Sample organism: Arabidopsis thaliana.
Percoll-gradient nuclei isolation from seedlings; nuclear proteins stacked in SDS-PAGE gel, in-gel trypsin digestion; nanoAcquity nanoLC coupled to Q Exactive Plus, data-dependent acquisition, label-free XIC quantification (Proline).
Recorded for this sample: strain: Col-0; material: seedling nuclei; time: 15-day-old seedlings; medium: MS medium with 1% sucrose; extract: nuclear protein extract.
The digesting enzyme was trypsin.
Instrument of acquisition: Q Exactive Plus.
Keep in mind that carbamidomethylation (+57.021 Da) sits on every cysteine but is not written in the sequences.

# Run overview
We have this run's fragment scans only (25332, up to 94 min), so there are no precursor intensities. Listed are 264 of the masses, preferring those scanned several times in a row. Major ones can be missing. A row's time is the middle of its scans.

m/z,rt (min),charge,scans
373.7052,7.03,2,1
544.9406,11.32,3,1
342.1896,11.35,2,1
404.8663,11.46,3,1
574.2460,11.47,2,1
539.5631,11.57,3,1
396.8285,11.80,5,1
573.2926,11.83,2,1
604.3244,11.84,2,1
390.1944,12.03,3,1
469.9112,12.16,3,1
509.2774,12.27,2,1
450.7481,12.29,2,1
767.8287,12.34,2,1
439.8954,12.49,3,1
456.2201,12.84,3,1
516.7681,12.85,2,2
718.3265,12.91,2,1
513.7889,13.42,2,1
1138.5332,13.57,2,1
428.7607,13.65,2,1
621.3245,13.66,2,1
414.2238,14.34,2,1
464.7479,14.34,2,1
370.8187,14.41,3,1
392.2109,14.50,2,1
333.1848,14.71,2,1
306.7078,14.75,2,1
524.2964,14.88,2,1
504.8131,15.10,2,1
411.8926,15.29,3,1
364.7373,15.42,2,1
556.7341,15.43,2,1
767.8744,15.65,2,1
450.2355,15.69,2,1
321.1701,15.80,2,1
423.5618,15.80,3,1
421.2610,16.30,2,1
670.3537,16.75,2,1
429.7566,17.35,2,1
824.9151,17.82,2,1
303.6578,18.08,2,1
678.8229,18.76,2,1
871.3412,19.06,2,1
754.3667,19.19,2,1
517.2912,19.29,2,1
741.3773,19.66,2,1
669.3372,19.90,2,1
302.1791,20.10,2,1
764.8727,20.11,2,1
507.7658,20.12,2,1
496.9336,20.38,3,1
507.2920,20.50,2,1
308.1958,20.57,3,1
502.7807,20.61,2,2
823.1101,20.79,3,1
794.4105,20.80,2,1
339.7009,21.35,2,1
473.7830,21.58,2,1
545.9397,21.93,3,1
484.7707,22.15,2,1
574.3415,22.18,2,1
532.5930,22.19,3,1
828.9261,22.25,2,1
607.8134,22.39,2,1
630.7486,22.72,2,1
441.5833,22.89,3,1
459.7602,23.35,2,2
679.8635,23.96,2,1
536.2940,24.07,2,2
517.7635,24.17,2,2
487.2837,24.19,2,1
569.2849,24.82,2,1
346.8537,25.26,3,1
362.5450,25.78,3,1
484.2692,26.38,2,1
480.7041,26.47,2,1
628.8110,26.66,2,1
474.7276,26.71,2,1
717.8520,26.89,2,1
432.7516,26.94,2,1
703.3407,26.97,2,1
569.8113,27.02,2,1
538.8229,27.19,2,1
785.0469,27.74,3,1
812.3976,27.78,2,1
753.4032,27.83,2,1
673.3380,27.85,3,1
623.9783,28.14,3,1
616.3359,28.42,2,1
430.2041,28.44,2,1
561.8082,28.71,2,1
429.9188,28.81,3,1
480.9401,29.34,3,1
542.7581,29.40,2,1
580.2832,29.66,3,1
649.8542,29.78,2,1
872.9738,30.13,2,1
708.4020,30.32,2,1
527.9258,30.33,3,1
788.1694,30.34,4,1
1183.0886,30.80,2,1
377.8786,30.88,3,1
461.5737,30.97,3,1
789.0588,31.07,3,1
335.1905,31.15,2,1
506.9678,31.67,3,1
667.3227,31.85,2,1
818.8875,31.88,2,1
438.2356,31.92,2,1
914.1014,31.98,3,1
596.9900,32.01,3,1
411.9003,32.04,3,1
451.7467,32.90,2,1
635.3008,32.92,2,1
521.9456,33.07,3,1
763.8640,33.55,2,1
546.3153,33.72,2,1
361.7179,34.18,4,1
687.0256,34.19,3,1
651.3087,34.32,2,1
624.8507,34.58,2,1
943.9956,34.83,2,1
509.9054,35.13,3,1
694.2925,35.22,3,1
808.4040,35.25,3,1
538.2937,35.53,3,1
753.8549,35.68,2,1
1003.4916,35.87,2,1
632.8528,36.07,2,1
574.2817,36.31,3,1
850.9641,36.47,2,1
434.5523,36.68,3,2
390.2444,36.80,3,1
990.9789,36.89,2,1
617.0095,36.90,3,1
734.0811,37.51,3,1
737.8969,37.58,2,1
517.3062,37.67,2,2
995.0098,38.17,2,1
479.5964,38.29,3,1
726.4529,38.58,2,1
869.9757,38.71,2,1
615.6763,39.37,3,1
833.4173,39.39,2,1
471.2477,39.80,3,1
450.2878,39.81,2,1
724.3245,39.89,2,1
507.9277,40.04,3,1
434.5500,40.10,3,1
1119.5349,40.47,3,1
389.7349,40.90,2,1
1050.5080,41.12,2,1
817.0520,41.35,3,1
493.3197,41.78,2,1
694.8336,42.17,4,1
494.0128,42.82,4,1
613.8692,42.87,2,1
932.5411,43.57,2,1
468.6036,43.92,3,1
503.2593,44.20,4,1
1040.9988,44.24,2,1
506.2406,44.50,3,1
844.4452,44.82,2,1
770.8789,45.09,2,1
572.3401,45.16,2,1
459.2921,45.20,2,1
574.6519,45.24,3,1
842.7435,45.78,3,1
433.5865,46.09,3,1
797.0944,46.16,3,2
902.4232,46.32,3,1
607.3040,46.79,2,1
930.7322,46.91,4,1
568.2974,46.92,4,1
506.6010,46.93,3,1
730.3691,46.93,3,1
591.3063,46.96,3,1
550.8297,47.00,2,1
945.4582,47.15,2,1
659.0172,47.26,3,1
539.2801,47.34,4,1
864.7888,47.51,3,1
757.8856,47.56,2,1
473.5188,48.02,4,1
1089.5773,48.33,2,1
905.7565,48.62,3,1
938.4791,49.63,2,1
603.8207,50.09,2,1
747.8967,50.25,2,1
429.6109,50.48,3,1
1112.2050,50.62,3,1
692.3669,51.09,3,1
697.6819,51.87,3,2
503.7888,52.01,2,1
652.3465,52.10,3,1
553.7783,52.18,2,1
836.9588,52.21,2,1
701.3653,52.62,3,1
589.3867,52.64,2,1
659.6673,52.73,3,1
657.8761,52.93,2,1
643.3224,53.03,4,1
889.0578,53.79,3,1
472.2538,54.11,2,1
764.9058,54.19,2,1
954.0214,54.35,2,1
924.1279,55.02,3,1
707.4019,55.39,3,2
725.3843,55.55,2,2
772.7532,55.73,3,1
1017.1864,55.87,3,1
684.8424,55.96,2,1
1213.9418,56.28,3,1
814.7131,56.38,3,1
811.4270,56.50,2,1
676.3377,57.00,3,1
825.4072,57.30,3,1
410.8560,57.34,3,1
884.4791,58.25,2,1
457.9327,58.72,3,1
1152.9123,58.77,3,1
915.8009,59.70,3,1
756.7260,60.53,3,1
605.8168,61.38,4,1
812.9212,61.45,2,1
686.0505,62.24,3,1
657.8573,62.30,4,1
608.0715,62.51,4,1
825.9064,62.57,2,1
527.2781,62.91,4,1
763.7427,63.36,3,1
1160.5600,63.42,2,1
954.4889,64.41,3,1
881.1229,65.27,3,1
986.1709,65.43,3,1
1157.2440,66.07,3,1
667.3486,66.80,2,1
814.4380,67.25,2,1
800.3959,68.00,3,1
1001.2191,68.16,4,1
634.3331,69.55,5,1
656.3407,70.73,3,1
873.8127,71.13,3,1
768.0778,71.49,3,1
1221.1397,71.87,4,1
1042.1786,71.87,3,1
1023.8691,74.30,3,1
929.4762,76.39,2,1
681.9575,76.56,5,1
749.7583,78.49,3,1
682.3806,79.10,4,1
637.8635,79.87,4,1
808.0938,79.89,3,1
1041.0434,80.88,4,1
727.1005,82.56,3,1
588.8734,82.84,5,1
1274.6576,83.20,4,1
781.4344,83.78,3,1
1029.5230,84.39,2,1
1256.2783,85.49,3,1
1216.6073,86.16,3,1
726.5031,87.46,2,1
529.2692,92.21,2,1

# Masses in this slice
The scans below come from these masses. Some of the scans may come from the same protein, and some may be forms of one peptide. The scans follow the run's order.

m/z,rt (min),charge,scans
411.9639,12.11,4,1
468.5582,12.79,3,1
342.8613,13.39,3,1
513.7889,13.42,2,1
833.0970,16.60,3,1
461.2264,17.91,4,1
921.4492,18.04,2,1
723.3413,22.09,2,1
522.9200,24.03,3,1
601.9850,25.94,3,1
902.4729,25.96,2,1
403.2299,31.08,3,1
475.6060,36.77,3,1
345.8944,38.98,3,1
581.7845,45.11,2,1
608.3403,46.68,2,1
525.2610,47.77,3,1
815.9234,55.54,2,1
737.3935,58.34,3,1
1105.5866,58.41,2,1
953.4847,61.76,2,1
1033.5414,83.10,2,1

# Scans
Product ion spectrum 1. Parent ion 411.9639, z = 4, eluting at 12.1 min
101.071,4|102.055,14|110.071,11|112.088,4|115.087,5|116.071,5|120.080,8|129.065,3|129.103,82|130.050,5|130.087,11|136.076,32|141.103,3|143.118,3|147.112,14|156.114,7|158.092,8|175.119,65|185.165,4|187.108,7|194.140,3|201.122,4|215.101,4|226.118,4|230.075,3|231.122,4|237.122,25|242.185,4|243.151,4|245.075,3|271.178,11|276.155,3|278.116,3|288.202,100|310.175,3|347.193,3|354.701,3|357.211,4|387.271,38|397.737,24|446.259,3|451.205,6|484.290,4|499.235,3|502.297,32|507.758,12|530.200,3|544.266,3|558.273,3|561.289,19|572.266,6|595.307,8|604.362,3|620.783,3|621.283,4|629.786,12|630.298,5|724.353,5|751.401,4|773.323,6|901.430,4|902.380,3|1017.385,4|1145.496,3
Interpretation: IKDKHYNDEDVIR - 98%
From: Annexin D1 (ANN1, Q9SYT0)
Assignments: 175.119 (y1) | 288.202 (y2) | 387.271 (y3) | 194.140 (y3^2) | 502.297 (y4) | 242.185 (b2) | 357.211 (b3) | 507.758 (b8^2) | 572.266 (b9^2) | 629.786 (b10^2) | 158.092 (y1-NH3) | 271.178 (y2-NH3) | 484.290 (y4-H2O) | 604.362 (b5-H2O) | 499.235 (b8-NH3^2) | 620.783 (b10-H2O^2) | 621.283 (b10-NH3^2) | 187.108 (internal-DV-CO) | 215.101 (internal-DV) | 230.075 (internal-ND) | 245.075 (internal-DE) | 530.200 (internal-HYND) | 102.055 (E immonium) | 110.071 (H immonium) | 112.088 (R-NH3 immonium) | 136.076 (Y immonium)

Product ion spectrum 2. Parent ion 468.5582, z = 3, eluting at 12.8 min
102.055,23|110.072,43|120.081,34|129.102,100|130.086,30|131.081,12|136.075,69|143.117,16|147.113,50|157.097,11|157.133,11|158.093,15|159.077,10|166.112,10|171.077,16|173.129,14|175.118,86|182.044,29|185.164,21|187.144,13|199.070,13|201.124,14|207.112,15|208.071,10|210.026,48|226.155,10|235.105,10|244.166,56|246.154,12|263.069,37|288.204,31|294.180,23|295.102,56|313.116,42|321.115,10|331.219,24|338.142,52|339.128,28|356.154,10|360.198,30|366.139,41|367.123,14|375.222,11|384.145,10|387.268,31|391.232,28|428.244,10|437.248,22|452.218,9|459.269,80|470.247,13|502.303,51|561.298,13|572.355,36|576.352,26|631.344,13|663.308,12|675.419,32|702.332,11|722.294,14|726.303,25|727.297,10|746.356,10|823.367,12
Against scan 1, this peptide measures about 241.17 Da lighter. Shared peaks include scan 1's y1, y2, y3 and y4.
Interpretation: DKHYNDEDVIR - 99%
From: Annexin D1 (ANN1, Q9SYT0)
Assignments: 175.118 (y1) | 288.204 (y2) | 387.268 (y3) | 502.303 (y4) | 631.344 (y5) | 746.356 (y6) | 158.093 (y1-NH3) | 702.332 (precursor^2) | 102.055 (E immonium) | 110.072 (H immonium) | 136.075 (Y immonium)

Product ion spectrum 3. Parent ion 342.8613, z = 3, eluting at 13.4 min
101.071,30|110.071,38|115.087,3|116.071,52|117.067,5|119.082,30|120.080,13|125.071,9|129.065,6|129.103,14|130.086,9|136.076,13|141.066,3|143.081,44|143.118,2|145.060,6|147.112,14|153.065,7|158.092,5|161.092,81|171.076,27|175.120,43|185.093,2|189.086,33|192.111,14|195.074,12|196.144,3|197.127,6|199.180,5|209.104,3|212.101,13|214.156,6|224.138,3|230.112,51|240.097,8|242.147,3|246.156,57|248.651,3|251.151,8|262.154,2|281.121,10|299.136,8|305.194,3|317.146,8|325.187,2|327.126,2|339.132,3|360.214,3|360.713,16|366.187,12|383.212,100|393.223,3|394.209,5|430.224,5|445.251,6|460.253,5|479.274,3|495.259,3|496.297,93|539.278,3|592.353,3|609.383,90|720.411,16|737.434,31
Interpretation: TSTQLLHAR - 99%
From: Annexin D1 (ANN1, Q9SYT0)
Assignments: 175.120 (y1) | 246.156 (y2) | 383.212 (y3) | 192.111 (y3^2) | 496.297 (y4) | 248.651 (y4^2) | 609.383 (y5) | 305.194 (y5^2) | 737.434 (y6) | 189.086 (b2) | 158.092 (y1-NH3) | 366.187 (y3-NH3) | 479.274 (y4-NH3) | 592.353 (y5-NH3) | 720.411 (y6-NH3) | 360.713 (y6-NH3^2) | 171.076 (b2-H2O) | 161.092 (a2) | 209.104 (internal-HA) | 212.101 (internal-TQ-H2O) | 214.156 (internal-QL-CO) | 230.112 (internal-TQ) | 242.147 (internal-QL) | 251.151 (internal-LH) | 299.136 (internal-STQ-H2O) | 317.146 (internal-STQ) | 101.071 (Q immonium) | 110.071 (H immonium)

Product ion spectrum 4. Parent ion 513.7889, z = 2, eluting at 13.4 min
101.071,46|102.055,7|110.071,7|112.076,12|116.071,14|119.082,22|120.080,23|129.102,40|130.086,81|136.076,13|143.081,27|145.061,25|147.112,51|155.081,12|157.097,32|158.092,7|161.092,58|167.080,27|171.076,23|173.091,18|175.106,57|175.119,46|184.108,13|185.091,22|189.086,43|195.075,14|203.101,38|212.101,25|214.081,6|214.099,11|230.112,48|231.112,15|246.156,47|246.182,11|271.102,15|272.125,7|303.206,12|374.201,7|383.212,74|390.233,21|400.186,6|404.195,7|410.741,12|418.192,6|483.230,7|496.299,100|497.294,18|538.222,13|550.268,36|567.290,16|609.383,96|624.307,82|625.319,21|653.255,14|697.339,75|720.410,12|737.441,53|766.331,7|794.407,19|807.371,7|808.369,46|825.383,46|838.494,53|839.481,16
The same neutral mass as scan 3, at another charge and at about the same time. Recurring here: scan 3's b2, y1, y2, y3, y4, y5 and y6.
Interpretation: TSTQLLHAR - 99%
From: Annexin D1 (ANN1, Q9SYT0)
Assignments: 175.119 (y1) | 246.156 (y2) | 383.212 (y3) | 496.299 (y4) | 609.383 (y5) | 737.441 (y6) | 838.494 (y7) | 189.086 (b2) | 418.192 (b4) | 158.092 (y1-NH3) | 720.410 (y6-NH3) | 410.741 (y7-H2O^2) | 171.076 (b2-H2O) | 272.125 (b3-H2O) | 400.186 (b4-H2O) | 161.092 (a2) | 101.071 (Q immonium) | 110.071 (H immonium)

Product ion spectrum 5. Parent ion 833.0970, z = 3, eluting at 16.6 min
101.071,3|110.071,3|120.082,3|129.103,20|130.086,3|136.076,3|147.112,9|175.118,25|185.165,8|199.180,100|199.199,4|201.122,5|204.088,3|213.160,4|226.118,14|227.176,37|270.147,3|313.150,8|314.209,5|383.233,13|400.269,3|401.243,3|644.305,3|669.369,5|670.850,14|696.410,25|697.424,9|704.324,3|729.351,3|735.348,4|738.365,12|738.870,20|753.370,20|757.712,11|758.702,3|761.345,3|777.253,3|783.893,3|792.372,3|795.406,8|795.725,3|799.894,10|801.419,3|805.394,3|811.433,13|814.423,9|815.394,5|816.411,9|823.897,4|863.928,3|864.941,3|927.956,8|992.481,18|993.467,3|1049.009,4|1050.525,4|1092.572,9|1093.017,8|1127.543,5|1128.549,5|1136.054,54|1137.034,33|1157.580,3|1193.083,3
Interpretation: IISSIEQKEESRGNDDHVTAIR - 99%
From: 14-3-3-like protein GF14 omega (GRF2, Q01525)
Assignments: 175.118 (y1) | 696.410 (y6) | 811.433 (y7) | 670.850 (y12^2) | 735.348 (y13^2) | 799.894 (y14^2) | 863.928 (y15^2) | 927.956 (y16^2) | 992.481 (y17^2) | 1049.009 (y18^2) | 1136.054 (y20^2) | 227.176 (b2) | 314.209 (b3) | 401.243 (b4) | 1127.543 (y20-NH3^2) | 383.233 (b4-H2O) | 199.180 (a2) | 201.122 (internal-IS) | 101.071 (Q immonium) | 110.071 (H immonium)

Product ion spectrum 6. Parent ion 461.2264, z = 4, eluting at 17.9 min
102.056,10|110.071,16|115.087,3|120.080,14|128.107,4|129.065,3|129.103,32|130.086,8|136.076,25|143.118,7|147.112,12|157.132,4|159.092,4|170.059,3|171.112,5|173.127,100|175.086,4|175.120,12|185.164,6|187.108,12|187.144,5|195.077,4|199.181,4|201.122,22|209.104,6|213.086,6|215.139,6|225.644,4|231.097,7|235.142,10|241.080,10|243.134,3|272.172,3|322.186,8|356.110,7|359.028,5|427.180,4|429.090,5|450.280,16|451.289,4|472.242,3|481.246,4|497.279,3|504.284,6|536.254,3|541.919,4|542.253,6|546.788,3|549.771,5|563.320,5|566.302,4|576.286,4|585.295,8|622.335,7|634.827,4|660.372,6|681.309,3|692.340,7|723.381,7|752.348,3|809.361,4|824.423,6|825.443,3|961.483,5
Interpretation: SLEEDVAHHTTGDFRK - 99%
From: Annexin D1 (ANN1, Q9SYT0)
Assignments: 147.112 (y1) | 450.280 (y3) | 225.644 (y3^2) | 622.335 (y5) | 723.381 (y6) | 824.423 (y7) | 961.483 (y8) | 481.246 (y8^2) | 549.771 (y9^2) | 585.295 (y10^2) | 634.827 (y11^2) | 692.340 (y12^2) | 201.122 (b2) | 129.103 (y1-H2O) | 130.086 (y1-NH3) | 472.242 (y8-H2O^2) | 576.286 (y10-H2O^2) | 173.127 (a2) | 143.118 (internal-VA-CO) | 171.112 (internal-VA) | 209.104 (internal-AH) | 215.139 (internal-LE-CO) | 243.134 (internal-LE) | 102.056 (E immonium) | 110.071 (H immonium) | 120.080 (F immonium)

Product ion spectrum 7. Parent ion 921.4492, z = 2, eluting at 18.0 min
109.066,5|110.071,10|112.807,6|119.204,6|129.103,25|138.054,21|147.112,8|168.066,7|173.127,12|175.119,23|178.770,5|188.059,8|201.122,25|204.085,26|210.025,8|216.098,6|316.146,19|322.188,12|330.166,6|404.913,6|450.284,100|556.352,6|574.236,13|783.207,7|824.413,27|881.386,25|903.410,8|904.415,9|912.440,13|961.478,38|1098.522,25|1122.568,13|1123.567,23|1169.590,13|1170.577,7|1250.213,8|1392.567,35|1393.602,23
The same neutral mass as scan 6, in a different charge state and at about the same time. The peaks in common include scan 6's b2, y1, y3, y7 and y8.
Interpretation: SLEEDVAHHTTGDFRK - 99%
From: Annexin D1 (ANN1, Q9SYT0)
Assignments: 147.112 (y1) | 450.284 (y3) | 824.413 (y7) | 961.478 (y8) | 1098.522 (y9) | 1169.590 (y10) | 201.122 (b2) | 330.166 (b3) | 574.236 (b5) | 881.386 (b8) | 129.103 (y1-H2O) | 173.127 (a2) | 912.440 (precursor-H2O^2) | 110.071 (H immonium)

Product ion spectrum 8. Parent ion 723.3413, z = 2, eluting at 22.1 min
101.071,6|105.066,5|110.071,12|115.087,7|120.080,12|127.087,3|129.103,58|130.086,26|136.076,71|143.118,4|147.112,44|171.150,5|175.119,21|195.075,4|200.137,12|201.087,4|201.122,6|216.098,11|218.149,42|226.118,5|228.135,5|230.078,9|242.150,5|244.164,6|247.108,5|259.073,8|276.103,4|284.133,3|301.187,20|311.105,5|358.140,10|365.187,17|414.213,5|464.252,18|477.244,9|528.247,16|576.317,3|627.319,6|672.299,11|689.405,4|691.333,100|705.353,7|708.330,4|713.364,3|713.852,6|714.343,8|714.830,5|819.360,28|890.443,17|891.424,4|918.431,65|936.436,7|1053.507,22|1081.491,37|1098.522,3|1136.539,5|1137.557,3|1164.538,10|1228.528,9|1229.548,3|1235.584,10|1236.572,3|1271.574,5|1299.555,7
Interpretation: (ac)-ASGREEFVYM(ox)AK - 99%
From: 14-3-3-like protein GF14 omega (GRF2, Q01525)
Assignments: 147.112 (y1) | 218.149 (y2) | 365.187 (y3) | 528.247 (y4) | 627.319 (y5) | 201.087 (b2) | 414.213 (b4) | 672.299 (b6) | 819.360 (b7) | 918.431 (b8) | 1081.491 (b9) | 1228.528 (b10) | 1299.555 (b11) | 129.103 (y1-H2O) | 130.086 (y1-NH3) | 200.137 (y2-H2O) | 201.122 (y2-NH3) | 301.187 (y3-CH4SO) | 464.252 (y4-CH4SO) | 1271.574 (a11) | 714.343 (precursor-H2O^2) | 714.830 (precursor-NH3^2) | 311.105 (internal-YM(ox)) | 120.080 (F immonium) | 136.076 (Y immonium)

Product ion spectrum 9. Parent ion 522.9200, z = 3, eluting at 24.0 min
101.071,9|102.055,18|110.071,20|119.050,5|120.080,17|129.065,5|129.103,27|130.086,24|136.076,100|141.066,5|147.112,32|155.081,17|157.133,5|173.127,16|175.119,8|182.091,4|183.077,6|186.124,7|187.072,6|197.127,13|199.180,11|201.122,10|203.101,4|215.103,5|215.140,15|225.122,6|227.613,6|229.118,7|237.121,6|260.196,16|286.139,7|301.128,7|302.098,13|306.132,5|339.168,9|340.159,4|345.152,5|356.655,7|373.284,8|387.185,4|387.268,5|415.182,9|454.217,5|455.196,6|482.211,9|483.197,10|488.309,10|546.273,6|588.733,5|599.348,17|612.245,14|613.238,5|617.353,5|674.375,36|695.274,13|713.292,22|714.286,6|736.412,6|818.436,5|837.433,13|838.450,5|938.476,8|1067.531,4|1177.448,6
Interpretation: QAYHETYGEDLLK - 99%
From: Annexin D1 (ANN1, Q9SYT0)
Assignments: 147.112 (y1) | 260.196 (y2) | 373.284 (y3) | 488.309 (y4) | 617.353 (y5) | 674.375 (y6) | 837.433 (y7) | 938.476 (y8) | 1067.531 (y9) | 129.103 (y1-H2O) | 130.086 (y1-NH3) | 599.348 (y5-H2O) | 182.091 (b2-H2O) | 183.077 (b2-NH3) | 345.152 (b3-H2O) | 482.211 (b4-H2O) | 483.197 (b4-NH3) | 612.245 (b5-NH3) | 306.132 (b5-H2O^2) | 713.292 (b6-NH3) | 356.655 (b6-H2O^2) | 1177.448 (b10-NH3) | 588.733 (b10-H2O^2) | 101.071 (a1) | 187.072 (internal-GE) | 201.122 (internal-DL-CO) | 229.118 (internal-DL) | 301.128 (internal-YH) | 302.098 (internal-GED) | 415.182 (internal-GEDL) | 102.055 (E immonium) | 110.071 (H immonium) | 136.076 (Y immonium)

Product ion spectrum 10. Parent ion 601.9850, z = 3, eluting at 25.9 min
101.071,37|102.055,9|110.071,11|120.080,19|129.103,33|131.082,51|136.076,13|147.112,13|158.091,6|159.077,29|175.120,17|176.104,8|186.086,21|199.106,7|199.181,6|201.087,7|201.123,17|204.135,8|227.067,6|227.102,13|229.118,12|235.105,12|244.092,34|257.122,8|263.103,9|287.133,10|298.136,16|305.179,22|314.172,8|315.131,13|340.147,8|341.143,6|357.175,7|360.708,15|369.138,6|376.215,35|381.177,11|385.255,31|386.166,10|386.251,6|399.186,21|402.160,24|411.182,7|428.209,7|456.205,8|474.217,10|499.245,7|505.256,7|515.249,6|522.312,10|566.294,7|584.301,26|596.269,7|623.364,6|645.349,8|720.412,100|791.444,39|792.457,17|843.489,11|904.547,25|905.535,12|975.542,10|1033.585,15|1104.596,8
Interpretation: SAQDIANAELAPTHPIR - 99%
From: 14-3-3-like protein GF14 omega (GRF2, Q01525)
Assignments: 175.120 (y1) | 385.255 (y3) | 522.312 (y4) | 623.364 (y5) | 720.412 (y6) | 360.708 (y6^2) | 791.444 (y7) | 904.547 (y8) | 1033.585 (y9) | 1104.596 (y10) | 645.349 (y12^2) | 159.077 (b2) | 287.133 (b3) | 402.160 (b4) | 515.249 (b5) | 158.091 (y1-NH3) | 131.082 (a2) | 186.086 (internal-AN) | 199.106 (internal-PT) | 201.087 (internal-AE) | 201.123 (internal-DI-CO) | 229.118 (internal-DI) | 244.092 (internal-QD) | 257.122 (internal-ANA) | 314.172 (internal-AEL) | 315.131 (internal-AQD) | 357.175 (internal-QDI) | 386.166 (internal-ANAE) | 428.209 (internal-AQDI) | 101.071 (Q immonium) | 102.055 (E immonium) | 110.071 (H immonium)

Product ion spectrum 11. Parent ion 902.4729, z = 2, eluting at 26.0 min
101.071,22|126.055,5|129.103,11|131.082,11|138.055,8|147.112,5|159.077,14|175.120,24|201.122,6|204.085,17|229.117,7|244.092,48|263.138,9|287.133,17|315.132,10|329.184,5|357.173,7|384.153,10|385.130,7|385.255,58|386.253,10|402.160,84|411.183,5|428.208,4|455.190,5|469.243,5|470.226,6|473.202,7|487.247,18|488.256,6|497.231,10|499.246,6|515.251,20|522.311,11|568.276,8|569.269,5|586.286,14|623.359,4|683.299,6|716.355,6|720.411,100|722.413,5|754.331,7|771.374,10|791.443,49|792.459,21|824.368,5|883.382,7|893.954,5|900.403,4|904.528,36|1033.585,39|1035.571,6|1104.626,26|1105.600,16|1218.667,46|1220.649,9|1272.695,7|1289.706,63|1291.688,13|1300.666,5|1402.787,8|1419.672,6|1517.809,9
Same neutral mass as scan 10, in a different charge state and at about the same time. Shared peaks include that scan's y1, y3, y4, y5, y6, y7, y8 and y9.
Interpretation: SAQDIANAELAPTHPIR - 99%
From: 14-3-3-like protein GF14 omega (GRF2, Q01525)
Assignments: 175.120 (y1) | 385.255 (y3) | 522.311 (y4) | 623.359 (y5) | 720.411 (y6) | 791.443 (y7) | 904.528 (y8) | 1033.585 (y9) | 1104.626 (y10) | 1218.667 (y11) | 1289.706 (y12) | 1402.787 (y13) | 1517.809 (y14) | 159.077 (b2) | 287.133 (b3) | 402.160 (b4) | 515.251 (b5) | 586.286 (b6) | 771.374 (b8) | 900.403 (b9) | 1419.672 (b14) | 384.153 (b4-H2O) | 385.130 (b4-NH3) | 497.231 (b5-H2O) | 568.276 (b6-H2O) | 683.299 (b7-NH3) | 754.331 (b8-NH3) | 883.382 (b9-NH3) | 131.082 (a2) | 893.954 (precursor-NH3^2) | 201.122 (internal-DI-CO) | 229.117 (internal-DI) | 244.092 (internal-QD) | 315.132 (internal-AQD) | 101.071 (Q immonium)

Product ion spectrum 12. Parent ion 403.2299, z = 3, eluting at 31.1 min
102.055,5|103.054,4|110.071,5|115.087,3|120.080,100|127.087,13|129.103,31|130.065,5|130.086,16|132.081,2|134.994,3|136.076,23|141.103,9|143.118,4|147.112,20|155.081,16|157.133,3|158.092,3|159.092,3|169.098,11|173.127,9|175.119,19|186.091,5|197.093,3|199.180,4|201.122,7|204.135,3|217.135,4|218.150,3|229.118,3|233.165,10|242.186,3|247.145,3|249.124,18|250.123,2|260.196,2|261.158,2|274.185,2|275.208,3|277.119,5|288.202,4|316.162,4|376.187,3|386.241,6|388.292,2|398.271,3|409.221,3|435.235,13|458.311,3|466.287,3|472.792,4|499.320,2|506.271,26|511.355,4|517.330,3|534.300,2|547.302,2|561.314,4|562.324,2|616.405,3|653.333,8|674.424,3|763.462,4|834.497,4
Interpretation: FEPAFVELKK - 99%
From: NAD(P)-binding Rossmann-fold superfamily protein (At3g20790, A0A384L043)
Assignments: 147.112 (y1) | 275.208 (y2) | 388.292 (y3) | 517.330 (y4) | 616.405 (y5) | 763.462 (y6) | 834.497 (y7) | 466.287 (y8^2) | 277.119 (b2) | 129.103 (y1-H2O) | 130.086 (y1-NH3) | 499.320 (y4-H2O) | 249.124 (a2) | 376.187 (internal-FVE) | 102.055 (E immonium) | 120.080 (F immonium)

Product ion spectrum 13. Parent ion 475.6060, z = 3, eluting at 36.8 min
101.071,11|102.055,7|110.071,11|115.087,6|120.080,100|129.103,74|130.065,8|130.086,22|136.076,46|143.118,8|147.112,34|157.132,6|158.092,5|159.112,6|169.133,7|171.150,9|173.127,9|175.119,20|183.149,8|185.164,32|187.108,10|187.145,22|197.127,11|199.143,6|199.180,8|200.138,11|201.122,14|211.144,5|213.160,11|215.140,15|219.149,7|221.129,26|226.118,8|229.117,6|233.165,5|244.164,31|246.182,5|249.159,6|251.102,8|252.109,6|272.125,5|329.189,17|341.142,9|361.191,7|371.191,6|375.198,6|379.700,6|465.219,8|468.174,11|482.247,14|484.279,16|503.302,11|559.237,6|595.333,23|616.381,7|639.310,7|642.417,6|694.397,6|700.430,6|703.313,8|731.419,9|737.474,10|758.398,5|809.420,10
Interpretation: KQFVIDVLH(ox)PGR - 80%; KQFVIDVLHP(ox)GR - 10%
Same sequence; the site is what is uncertain.
From: Small ribosomal subunit protein eS24z (RPS24A, Q9SS17) (or a close relative)
Assignments under the best match: 175.119 (y1) | 329.189 (y3) | 482.247 (y4) | 595.333 (y5) | 694.397 (y6) | 809.420 (y7) | 503.302 (b4) | 616.381 (b5) | 731.419 (b6) | 158.092 (y1-NH3) | 465.219 (y4-NH3) | 120.080 (b2-H2O^2) | 101.071 (Q immonium) | 110.071 (H immonium)

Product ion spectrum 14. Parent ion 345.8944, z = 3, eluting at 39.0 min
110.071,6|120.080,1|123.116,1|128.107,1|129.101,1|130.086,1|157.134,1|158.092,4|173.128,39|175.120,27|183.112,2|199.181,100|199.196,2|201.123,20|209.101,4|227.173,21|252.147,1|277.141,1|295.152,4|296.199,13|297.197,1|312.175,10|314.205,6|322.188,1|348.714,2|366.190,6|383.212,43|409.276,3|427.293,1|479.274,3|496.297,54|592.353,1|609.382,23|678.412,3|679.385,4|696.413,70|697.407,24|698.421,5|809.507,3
Interpretation: LIISILAHR - 99%
From: Annexin D1 (ANN1, Q9SYT0) (or a close relative)
Assignments: 175.120 (y1) | 312.175 (y2) | 383.212 (y3) | 496.297 (y4) | 609.382 (y5) | 696.413 (y6) | 348.714 (y6^2) | 809.507 (y7) | 227.173 (b2) | 427.293 (b4) | 158.092 (y1-NH3) | 295.152 (y2-NH3) | 366.190 (y3-NH3) | 479.274 (y4-NH3) | 592.353 (y5-NH3) | 678.412 (y6-H2O) | 679.385 (y6-NH3) | 409.276 (b4-H2O) | 199.181 (a2) | 173.128 (internal-IS-CO) | 183.112 (internal-IS-H2O) | 201.123 (internal-IS) | 209.101 (internal-AH) | 296.199 (internal-IIS-H2O) | 314.205 (internal-IIS) | 322.188 (internal-LAH) | 110.071 (H immonium)

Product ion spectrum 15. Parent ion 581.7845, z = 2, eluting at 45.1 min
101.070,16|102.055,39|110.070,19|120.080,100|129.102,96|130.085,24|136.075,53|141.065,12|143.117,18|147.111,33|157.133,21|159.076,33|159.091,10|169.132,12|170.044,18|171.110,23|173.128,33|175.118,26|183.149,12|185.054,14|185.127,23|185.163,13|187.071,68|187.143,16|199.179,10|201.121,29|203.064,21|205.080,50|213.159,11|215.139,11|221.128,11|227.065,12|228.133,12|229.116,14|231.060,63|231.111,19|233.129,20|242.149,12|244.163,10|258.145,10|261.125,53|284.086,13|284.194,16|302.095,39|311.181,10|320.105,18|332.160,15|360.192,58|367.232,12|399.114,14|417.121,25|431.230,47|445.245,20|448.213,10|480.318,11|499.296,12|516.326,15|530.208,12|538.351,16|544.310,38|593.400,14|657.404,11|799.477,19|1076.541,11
Interpretation: M(ox)LVALLGEDDA - 99%
From: Annexin D1 (ANN1, Q9SYT0)
Assignments: 205.080 (y2) | 320.105 (y3) | 261.125 (b2) | 360.192 (b3) | 431.230 (b4) | 544.310 (b5) | 657.404 (b6) | 187.071 (y2-H2O) | 302.095 (y3-H2O) | 367.232 (b4-CH4SO) | 593.400 (b6-CH4SO) | 233.129 (a2) | 284.194 (internal-LVA) | 417.121 (internal-GEDD) | 102.055 (E immonium)

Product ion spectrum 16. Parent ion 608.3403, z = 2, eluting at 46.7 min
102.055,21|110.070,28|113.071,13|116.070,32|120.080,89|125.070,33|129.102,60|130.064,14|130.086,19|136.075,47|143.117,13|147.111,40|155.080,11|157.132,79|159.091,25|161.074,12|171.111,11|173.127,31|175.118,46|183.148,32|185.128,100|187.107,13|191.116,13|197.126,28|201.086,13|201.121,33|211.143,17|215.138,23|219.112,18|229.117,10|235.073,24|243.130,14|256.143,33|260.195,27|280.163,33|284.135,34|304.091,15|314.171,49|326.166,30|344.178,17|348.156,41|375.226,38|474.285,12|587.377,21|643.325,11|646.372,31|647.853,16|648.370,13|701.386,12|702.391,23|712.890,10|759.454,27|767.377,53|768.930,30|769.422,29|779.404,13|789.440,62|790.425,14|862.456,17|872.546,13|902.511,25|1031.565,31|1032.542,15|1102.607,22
Interpretation: LAEISDLVDLK - 90%
From: NAD(P)-binding Rossmann-fold superfamily protein (At3g20790, A0A384L043)
Assignments: 147.111 (y1) | 260.195 (y2) | 375.226 (y3) | 474.285 (y4) | 587.377 (y5) | 702.391 (y6) | 789.440 (y7) | 902.511 (y8) | 1031.565 (y9) | 1102.607 (y10) | 185.128 (b2) | 314.171 (b3) | 129.102 (y1-H2O) | 130.086 (y1-NH3) | 157.132 (a2) | 102.055 (E immonium)

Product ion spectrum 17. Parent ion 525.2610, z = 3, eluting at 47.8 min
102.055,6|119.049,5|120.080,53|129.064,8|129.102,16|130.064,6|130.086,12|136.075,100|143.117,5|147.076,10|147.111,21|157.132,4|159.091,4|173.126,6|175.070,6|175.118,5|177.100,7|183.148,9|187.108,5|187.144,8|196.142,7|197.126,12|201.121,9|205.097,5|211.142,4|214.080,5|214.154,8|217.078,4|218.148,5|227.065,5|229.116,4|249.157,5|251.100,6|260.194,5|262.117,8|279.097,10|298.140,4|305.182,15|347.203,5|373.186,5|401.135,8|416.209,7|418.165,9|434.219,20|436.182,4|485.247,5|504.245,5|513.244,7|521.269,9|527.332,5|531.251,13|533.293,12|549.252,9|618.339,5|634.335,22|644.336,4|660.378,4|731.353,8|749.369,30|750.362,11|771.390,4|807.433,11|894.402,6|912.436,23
Interpretation: SSGFGLIYDTVESAK - 99%
From: Small ribosomal subunit protein eS24z (RPS24A, Q9SS17)
Assignments: 147.111 (y1) | 218.148 (y2) | 305.182 (y3) | 434.219 (y4) | 533.293 (y5) | 634.335 (y6) | 749.369 (y7) | 912.436 (y8) | 175.070 (b2) | 436.182 (b5) | 129.102 (y1-H2O) | 130.086 (y1-NH3) | 201.121 (y2-NH3) | 416.209 (y4-H2O) | 731.353 (y7-H2O) | 214.080 (b3-H2O) | 418.165 (b5-H2O) | 531.251 (b6-H2O) | 644.336 (b7-H2O) | 147.076 (a2) | 177.100 (internal-GF-CO) | 205.097 (internal-GF) | 229.116 (internal-VE) | 251.100 (internal-YD-CO) | 262.117 (internal-GFG) | 279.097 (internal-YD) | 102.055 (E immonium) | 120.080 (F immonium) | 136.075 (Y immonium)

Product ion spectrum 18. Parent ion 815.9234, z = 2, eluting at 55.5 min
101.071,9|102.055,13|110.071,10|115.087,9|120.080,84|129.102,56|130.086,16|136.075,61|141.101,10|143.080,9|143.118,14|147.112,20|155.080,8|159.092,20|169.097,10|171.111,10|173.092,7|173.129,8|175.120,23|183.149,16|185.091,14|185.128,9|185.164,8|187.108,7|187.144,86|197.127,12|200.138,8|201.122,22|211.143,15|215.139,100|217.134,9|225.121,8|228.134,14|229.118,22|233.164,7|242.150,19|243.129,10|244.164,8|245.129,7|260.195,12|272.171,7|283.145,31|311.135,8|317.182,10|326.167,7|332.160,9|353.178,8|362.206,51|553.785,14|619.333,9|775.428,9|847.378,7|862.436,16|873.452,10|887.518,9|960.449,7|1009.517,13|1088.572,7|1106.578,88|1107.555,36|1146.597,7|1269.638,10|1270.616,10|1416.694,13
Interpretation: TIFYPFSGVTEELK - 99%
From: NAD(P)-binding Rossmann-fold superfamily protein (At3g20790, A0A384L043)
Assignments: 147.112 (y1) | 260.195 (y2) | 619.333 (y5) | 775.428 (y7) | 862.436 (y8) | 1009.517 (y9) | 1106.578 (y10) | 553.785 (y10^2) | 1269.638 (y11) | 1416.694 (y12) | 215.139 (b2) | 362.206 (b3) | 129.102 (y1-H2O) | 130.086 (y1-NH3) | 1088.572 (y10-H2O) | 197.127 (b2-H2O) | 187.144 (a2) | 173.129 (internal-VT-CO) | 201.122 (internal-VT) | 217.134 (internal-PF-CO) | 245.129 (internal-PF) | 332.160 (internal-PFS) | 102.055 (E immonium) | 120.080 (F immonium) | 136.075 (Y immonium)

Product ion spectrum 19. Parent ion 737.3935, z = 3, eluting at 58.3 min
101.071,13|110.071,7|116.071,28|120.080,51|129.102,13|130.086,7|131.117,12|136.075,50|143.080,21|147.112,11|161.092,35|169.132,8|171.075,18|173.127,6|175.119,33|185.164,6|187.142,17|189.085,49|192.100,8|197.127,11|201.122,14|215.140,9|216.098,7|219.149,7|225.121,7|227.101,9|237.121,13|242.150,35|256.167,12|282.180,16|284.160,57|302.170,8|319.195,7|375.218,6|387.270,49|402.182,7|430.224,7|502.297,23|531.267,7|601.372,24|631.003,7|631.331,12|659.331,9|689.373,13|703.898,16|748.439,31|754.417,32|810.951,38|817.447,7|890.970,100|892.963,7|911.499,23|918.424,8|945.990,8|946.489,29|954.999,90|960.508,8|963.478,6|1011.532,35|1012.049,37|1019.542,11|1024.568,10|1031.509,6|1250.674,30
Interpretation: STIQCLTRPELYFVDVLR - 99%
From: Annexin D1 (ANN1, Q9SYT0)
Assignments: 175.119 (y1) | 387.270 (y3) | 502.297 (y4) | 601.372 (y5) | 748.439 (y6) | 911.499 (y7) | 1024.568 (y8) | 1250.674 (y10) | 703.898 (y11^2) | 754.417 (y12^2) | 810.951 (y13^2) | 890.970 (y14^2) | 954.999 (y15^2) | 1011.532 (y16^2) | 189.085 (b2) | 302.170 (b3) | 430.224 (b4) | 960.508 (b8) | 945.990 (y15-H2O^2) | 946.489 (y15-NH3^2) | 171.075 (b2-H2O) | 284.160 (b3-H2O) | 161.092 (a2) | 187.142 (internal-TI-CO) | 197.127 (internal-TI-H2O) | 215.140 (internal-TI) | 227.101 (internal-PE) | 242.150 (internal-IQ) | 402.182 (internal-IQC) | 531.267 (internal-CLTR) | 101.071 (Q immonium) | 120.080 (F immonium) | 136.075 (Y immonium)

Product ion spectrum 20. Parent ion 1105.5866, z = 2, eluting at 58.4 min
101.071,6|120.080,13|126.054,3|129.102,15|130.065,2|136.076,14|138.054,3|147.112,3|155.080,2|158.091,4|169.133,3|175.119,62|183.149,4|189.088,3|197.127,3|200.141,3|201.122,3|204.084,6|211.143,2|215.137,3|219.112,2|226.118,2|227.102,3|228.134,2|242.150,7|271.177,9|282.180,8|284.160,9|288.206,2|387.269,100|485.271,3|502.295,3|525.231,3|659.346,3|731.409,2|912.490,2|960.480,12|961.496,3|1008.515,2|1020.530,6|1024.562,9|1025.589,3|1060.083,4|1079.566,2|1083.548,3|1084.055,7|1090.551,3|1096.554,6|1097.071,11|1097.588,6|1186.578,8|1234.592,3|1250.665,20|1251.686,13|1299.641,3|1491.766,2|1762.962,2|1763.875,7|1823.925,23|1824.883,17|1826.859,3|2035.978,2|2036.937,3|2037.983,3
Same neutral mass as scan 19, at another charge and at about the same time. Shared peaks include that scan's b2, y1, y3, y4, y8 and y10.
Interpretation: STIQCLTRPELYFVDVLR - 90%
From: Annexin D1 (ANN1, Q9SYT0)
Assignments: 175.119 (y1) | 288.206 (y2) | 387.269 (y3) | 502.295 (y4) | 1024.562 (y8) | 1250.665 (y10) | 189.088 (b2) | 960.480 (b8) | 1186.578 (b10) | 1299.641 (b11) | 1823.925 (b15) | 158.091 (y1-NH3) | 271.177 (y2-NH3) | 485.271 (y4-NH3) | 731.409 (y6-NH3) | 1762.962 (y14-H2O) | 1763.875 (y14-NH3) | 284.160 (b3-H2O) | 1096.554 (precursor-H2O^2) | 1097.071 (precursor-NH3^2) | 197.127 (internal-TI-H2O) | 215.137 (internal-TI) | 227.102 (internal-PE) | 242.150 (internal-IQ) | 525.231 (internal-YFVD) | 101.071 (Q immonium) | 120.080 (F immonium) | 136.076 (Y immonium)

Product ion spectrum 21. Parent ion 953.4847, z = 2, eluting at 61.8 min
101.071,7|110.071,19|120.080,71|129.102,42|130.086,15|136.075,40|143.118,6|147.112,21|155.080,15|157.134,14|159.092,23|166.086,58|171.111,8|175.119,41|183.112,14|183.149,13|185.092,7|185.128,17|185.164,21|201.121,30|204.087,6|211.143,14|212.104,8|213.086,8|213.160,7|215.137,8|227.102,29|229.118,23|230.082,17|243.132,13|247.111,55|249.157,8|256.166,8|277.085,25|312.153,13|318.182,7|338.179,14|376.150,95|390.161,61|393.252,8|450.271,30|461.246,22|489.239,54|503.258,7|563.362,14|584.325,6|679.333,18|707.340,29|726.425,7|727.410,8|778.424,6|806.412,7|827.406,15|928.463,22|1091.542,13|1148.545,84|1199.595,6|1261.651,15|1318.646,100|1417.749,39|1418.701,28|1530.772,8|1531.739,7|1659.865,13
Interpretation: VM(ox)ELVGLGYTGWFVYR - 99%
From: Protein CURVATURE THYLAKOID 1A, chloroplastic (CURT1A, O04616)
Assignments: 175.119 (y1) | 338.179 (y2) | 584.325 (y4) | 827.406 (y6) | 928.463 (y7) | 1091.542 (y8) | 1148.545 (y9) | 1261.651 (y10) | 1318.646 (y11) | 1417.749 (y12) | 1659.865 (y14) | 247.111 (b2) | 376.150 (b3) | 489.239 (b4) | 183.112 (b2-CH4SO) | 312.153 (b3-CH4SO) | 143.118 (internal-GL-CO) | 171.111 (internal-GL) | 185.164 (internal-LV-CO) | 213.160 (internal-LV) | 215.137 (internal-EL-CO) | 243.132 (internal-EL) | 277.085 (internal-M(ox)E) | 120.080 (F immonium) | 136.075 (Y immonium) | 159.092 (W immonium)

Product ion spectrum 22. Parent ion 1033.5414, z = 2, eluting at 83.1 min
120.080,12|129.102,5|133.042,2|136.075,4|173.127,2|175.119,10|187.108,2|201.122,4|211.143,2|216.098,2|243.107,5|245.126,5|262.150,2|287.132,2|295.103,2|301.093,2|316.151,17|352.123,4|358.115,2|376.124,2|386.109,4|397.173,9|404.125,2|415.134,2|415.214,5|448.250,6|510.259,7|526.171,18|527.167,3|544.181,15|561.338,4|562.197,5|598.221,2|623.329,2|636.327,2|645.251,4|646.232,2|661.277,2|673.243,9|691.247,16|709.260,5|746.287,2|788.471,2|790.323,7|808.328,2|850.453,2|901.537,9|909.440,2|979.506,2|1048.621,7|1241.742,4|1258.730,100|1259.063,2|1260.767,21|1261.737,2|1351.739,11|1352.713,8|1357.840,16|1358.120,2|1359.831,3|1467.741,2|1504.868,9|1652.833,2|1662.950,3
Interpretation: EGGCGTFVPLFLNLISSVR - 99%
From: Classical AGP protein (At5g11680, Q9LYG2)
Assignments: 175.119 (y1) | 448.250 (y4) | 561.338 (y5) | 788.471 (y7) | 901.537 (y8) | 1048.621 (y9) | 1258.730 (y11) | 1357.840 (y12) | 1504.868 (y13) | 1662.950 (y15) | 404.125 (b4) | 562.197 (b6) | 709.260 (b7) | 808.328 (b8) | 1241.742 (y11-NH3) | 386.109 (b4-H2O) | 544.181 (b6-H2O) | 691.247 (b7-H2O) | 790.323 (b8-H2O) | 216.098 (a3) | 173.127 (internal-IS-CO) | 187.108 (internal-SV) | 201.122 (internal-IS) | 211.143 (internal-PL) | 120.080 (F immonium) | 133.042 (C(cam) immonium)

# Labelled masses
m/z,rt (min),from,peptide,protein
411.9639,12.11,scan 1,IKDKHYNDEDVIR,ANN1
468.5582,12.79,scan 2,DKHYNDEDVIR,ANN1
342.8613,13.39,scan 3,TSTQLLHAR,ANN1
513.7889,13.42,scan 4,TSTQLLHAR,ANN1
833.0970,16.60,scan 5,IISSIEQKEESRGNDDHVTAIR,GRF2
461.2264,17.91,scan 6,SLEEDVAHHTTGDFRK,ANN1
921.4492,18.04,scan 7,SLEEDVAHHTTGDFRK,ANN1
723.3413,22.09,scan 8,(ac)-ASGREEFVYM(ox)AK,GRF2
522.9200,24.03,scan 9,QAYHETYGEDLLK,ANN1
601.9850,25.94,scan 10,SAQDIANAELAPTHPIR,GRF2
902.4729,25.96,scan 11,SAQDIANAELAPTHPIR,GRF2
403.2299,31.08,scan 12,FEPAFVELKK,NAD(P)-binding Rossmann-fold superfamily protein (A0A384L043)
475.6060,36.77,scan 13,KQFVIDVLH(ox)PGR (site uncertain),RPS24A (or a close relative)
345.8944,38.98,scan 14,LIISILAHR,ANN1 (or a close relative)
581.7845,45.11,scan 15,M(ox)LVALLGEDDA,ANN1
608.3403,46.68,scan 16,LAEISDLVDLK,NAD(P)-binding Rossmann-fold superfamily protein (A0A384L043)
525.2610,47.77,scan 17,SSGFGLIYDTVESAK,RPS24A
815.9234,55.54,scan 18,TIFYPFSGVTEELK,NAD(P)-binding Rossmann-fold superfamily protein (A0A384L043)
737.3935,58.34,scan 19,STIQCLTRPELYFVDVLR,ANN1
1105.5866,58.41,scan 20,STIQCLTRPELYFVDVLR,ANN1
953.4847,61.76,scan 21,VM(ox)ELVGLGYTGWFVYR,CURT1A
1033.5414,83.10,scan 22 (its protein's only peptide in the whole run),EGGCGTFVPLFLNLISSVR,Classical AGP protein (Q9LYG2) (rests on one peptide)

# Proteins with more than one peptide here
- Scans 1, 2, 3, 4, 6, 7, 9, 14, 15, 19 and 20: 8 peptides of Annexin D1 (ANN1, Q9SYT0). These scans cover residues 33-41, 51-63, 114-122, 132-147, 179-191, 235-252 and 307-317 of its 317 residues. 1 of the peptides could also come from a close relative.
- Scans 5, 8, 10 and 11: 3 peptides of 14-3-3-like protein GF14 omega (GRF2, Q01525). These scans cover residues 2-13, 65-86 and 157-173 of its 259 residues.
- Scans 12, 16 and 18: 3 peptides of NAD(P)-binding Rossmann-fold superfamily protein (At3g20790, A0A384L043). These scans cover residues 26-36, 145-154 and 294-307 of its 355 residues.
- Scans 13 and 17: 2 peptides of Small ribosomal subunit protein eS24z (RPS24A, Q9SS17). These scans cover residues 22-33 and 71-85 of its 133 residues. 1 of the peptides could also come from a close relative.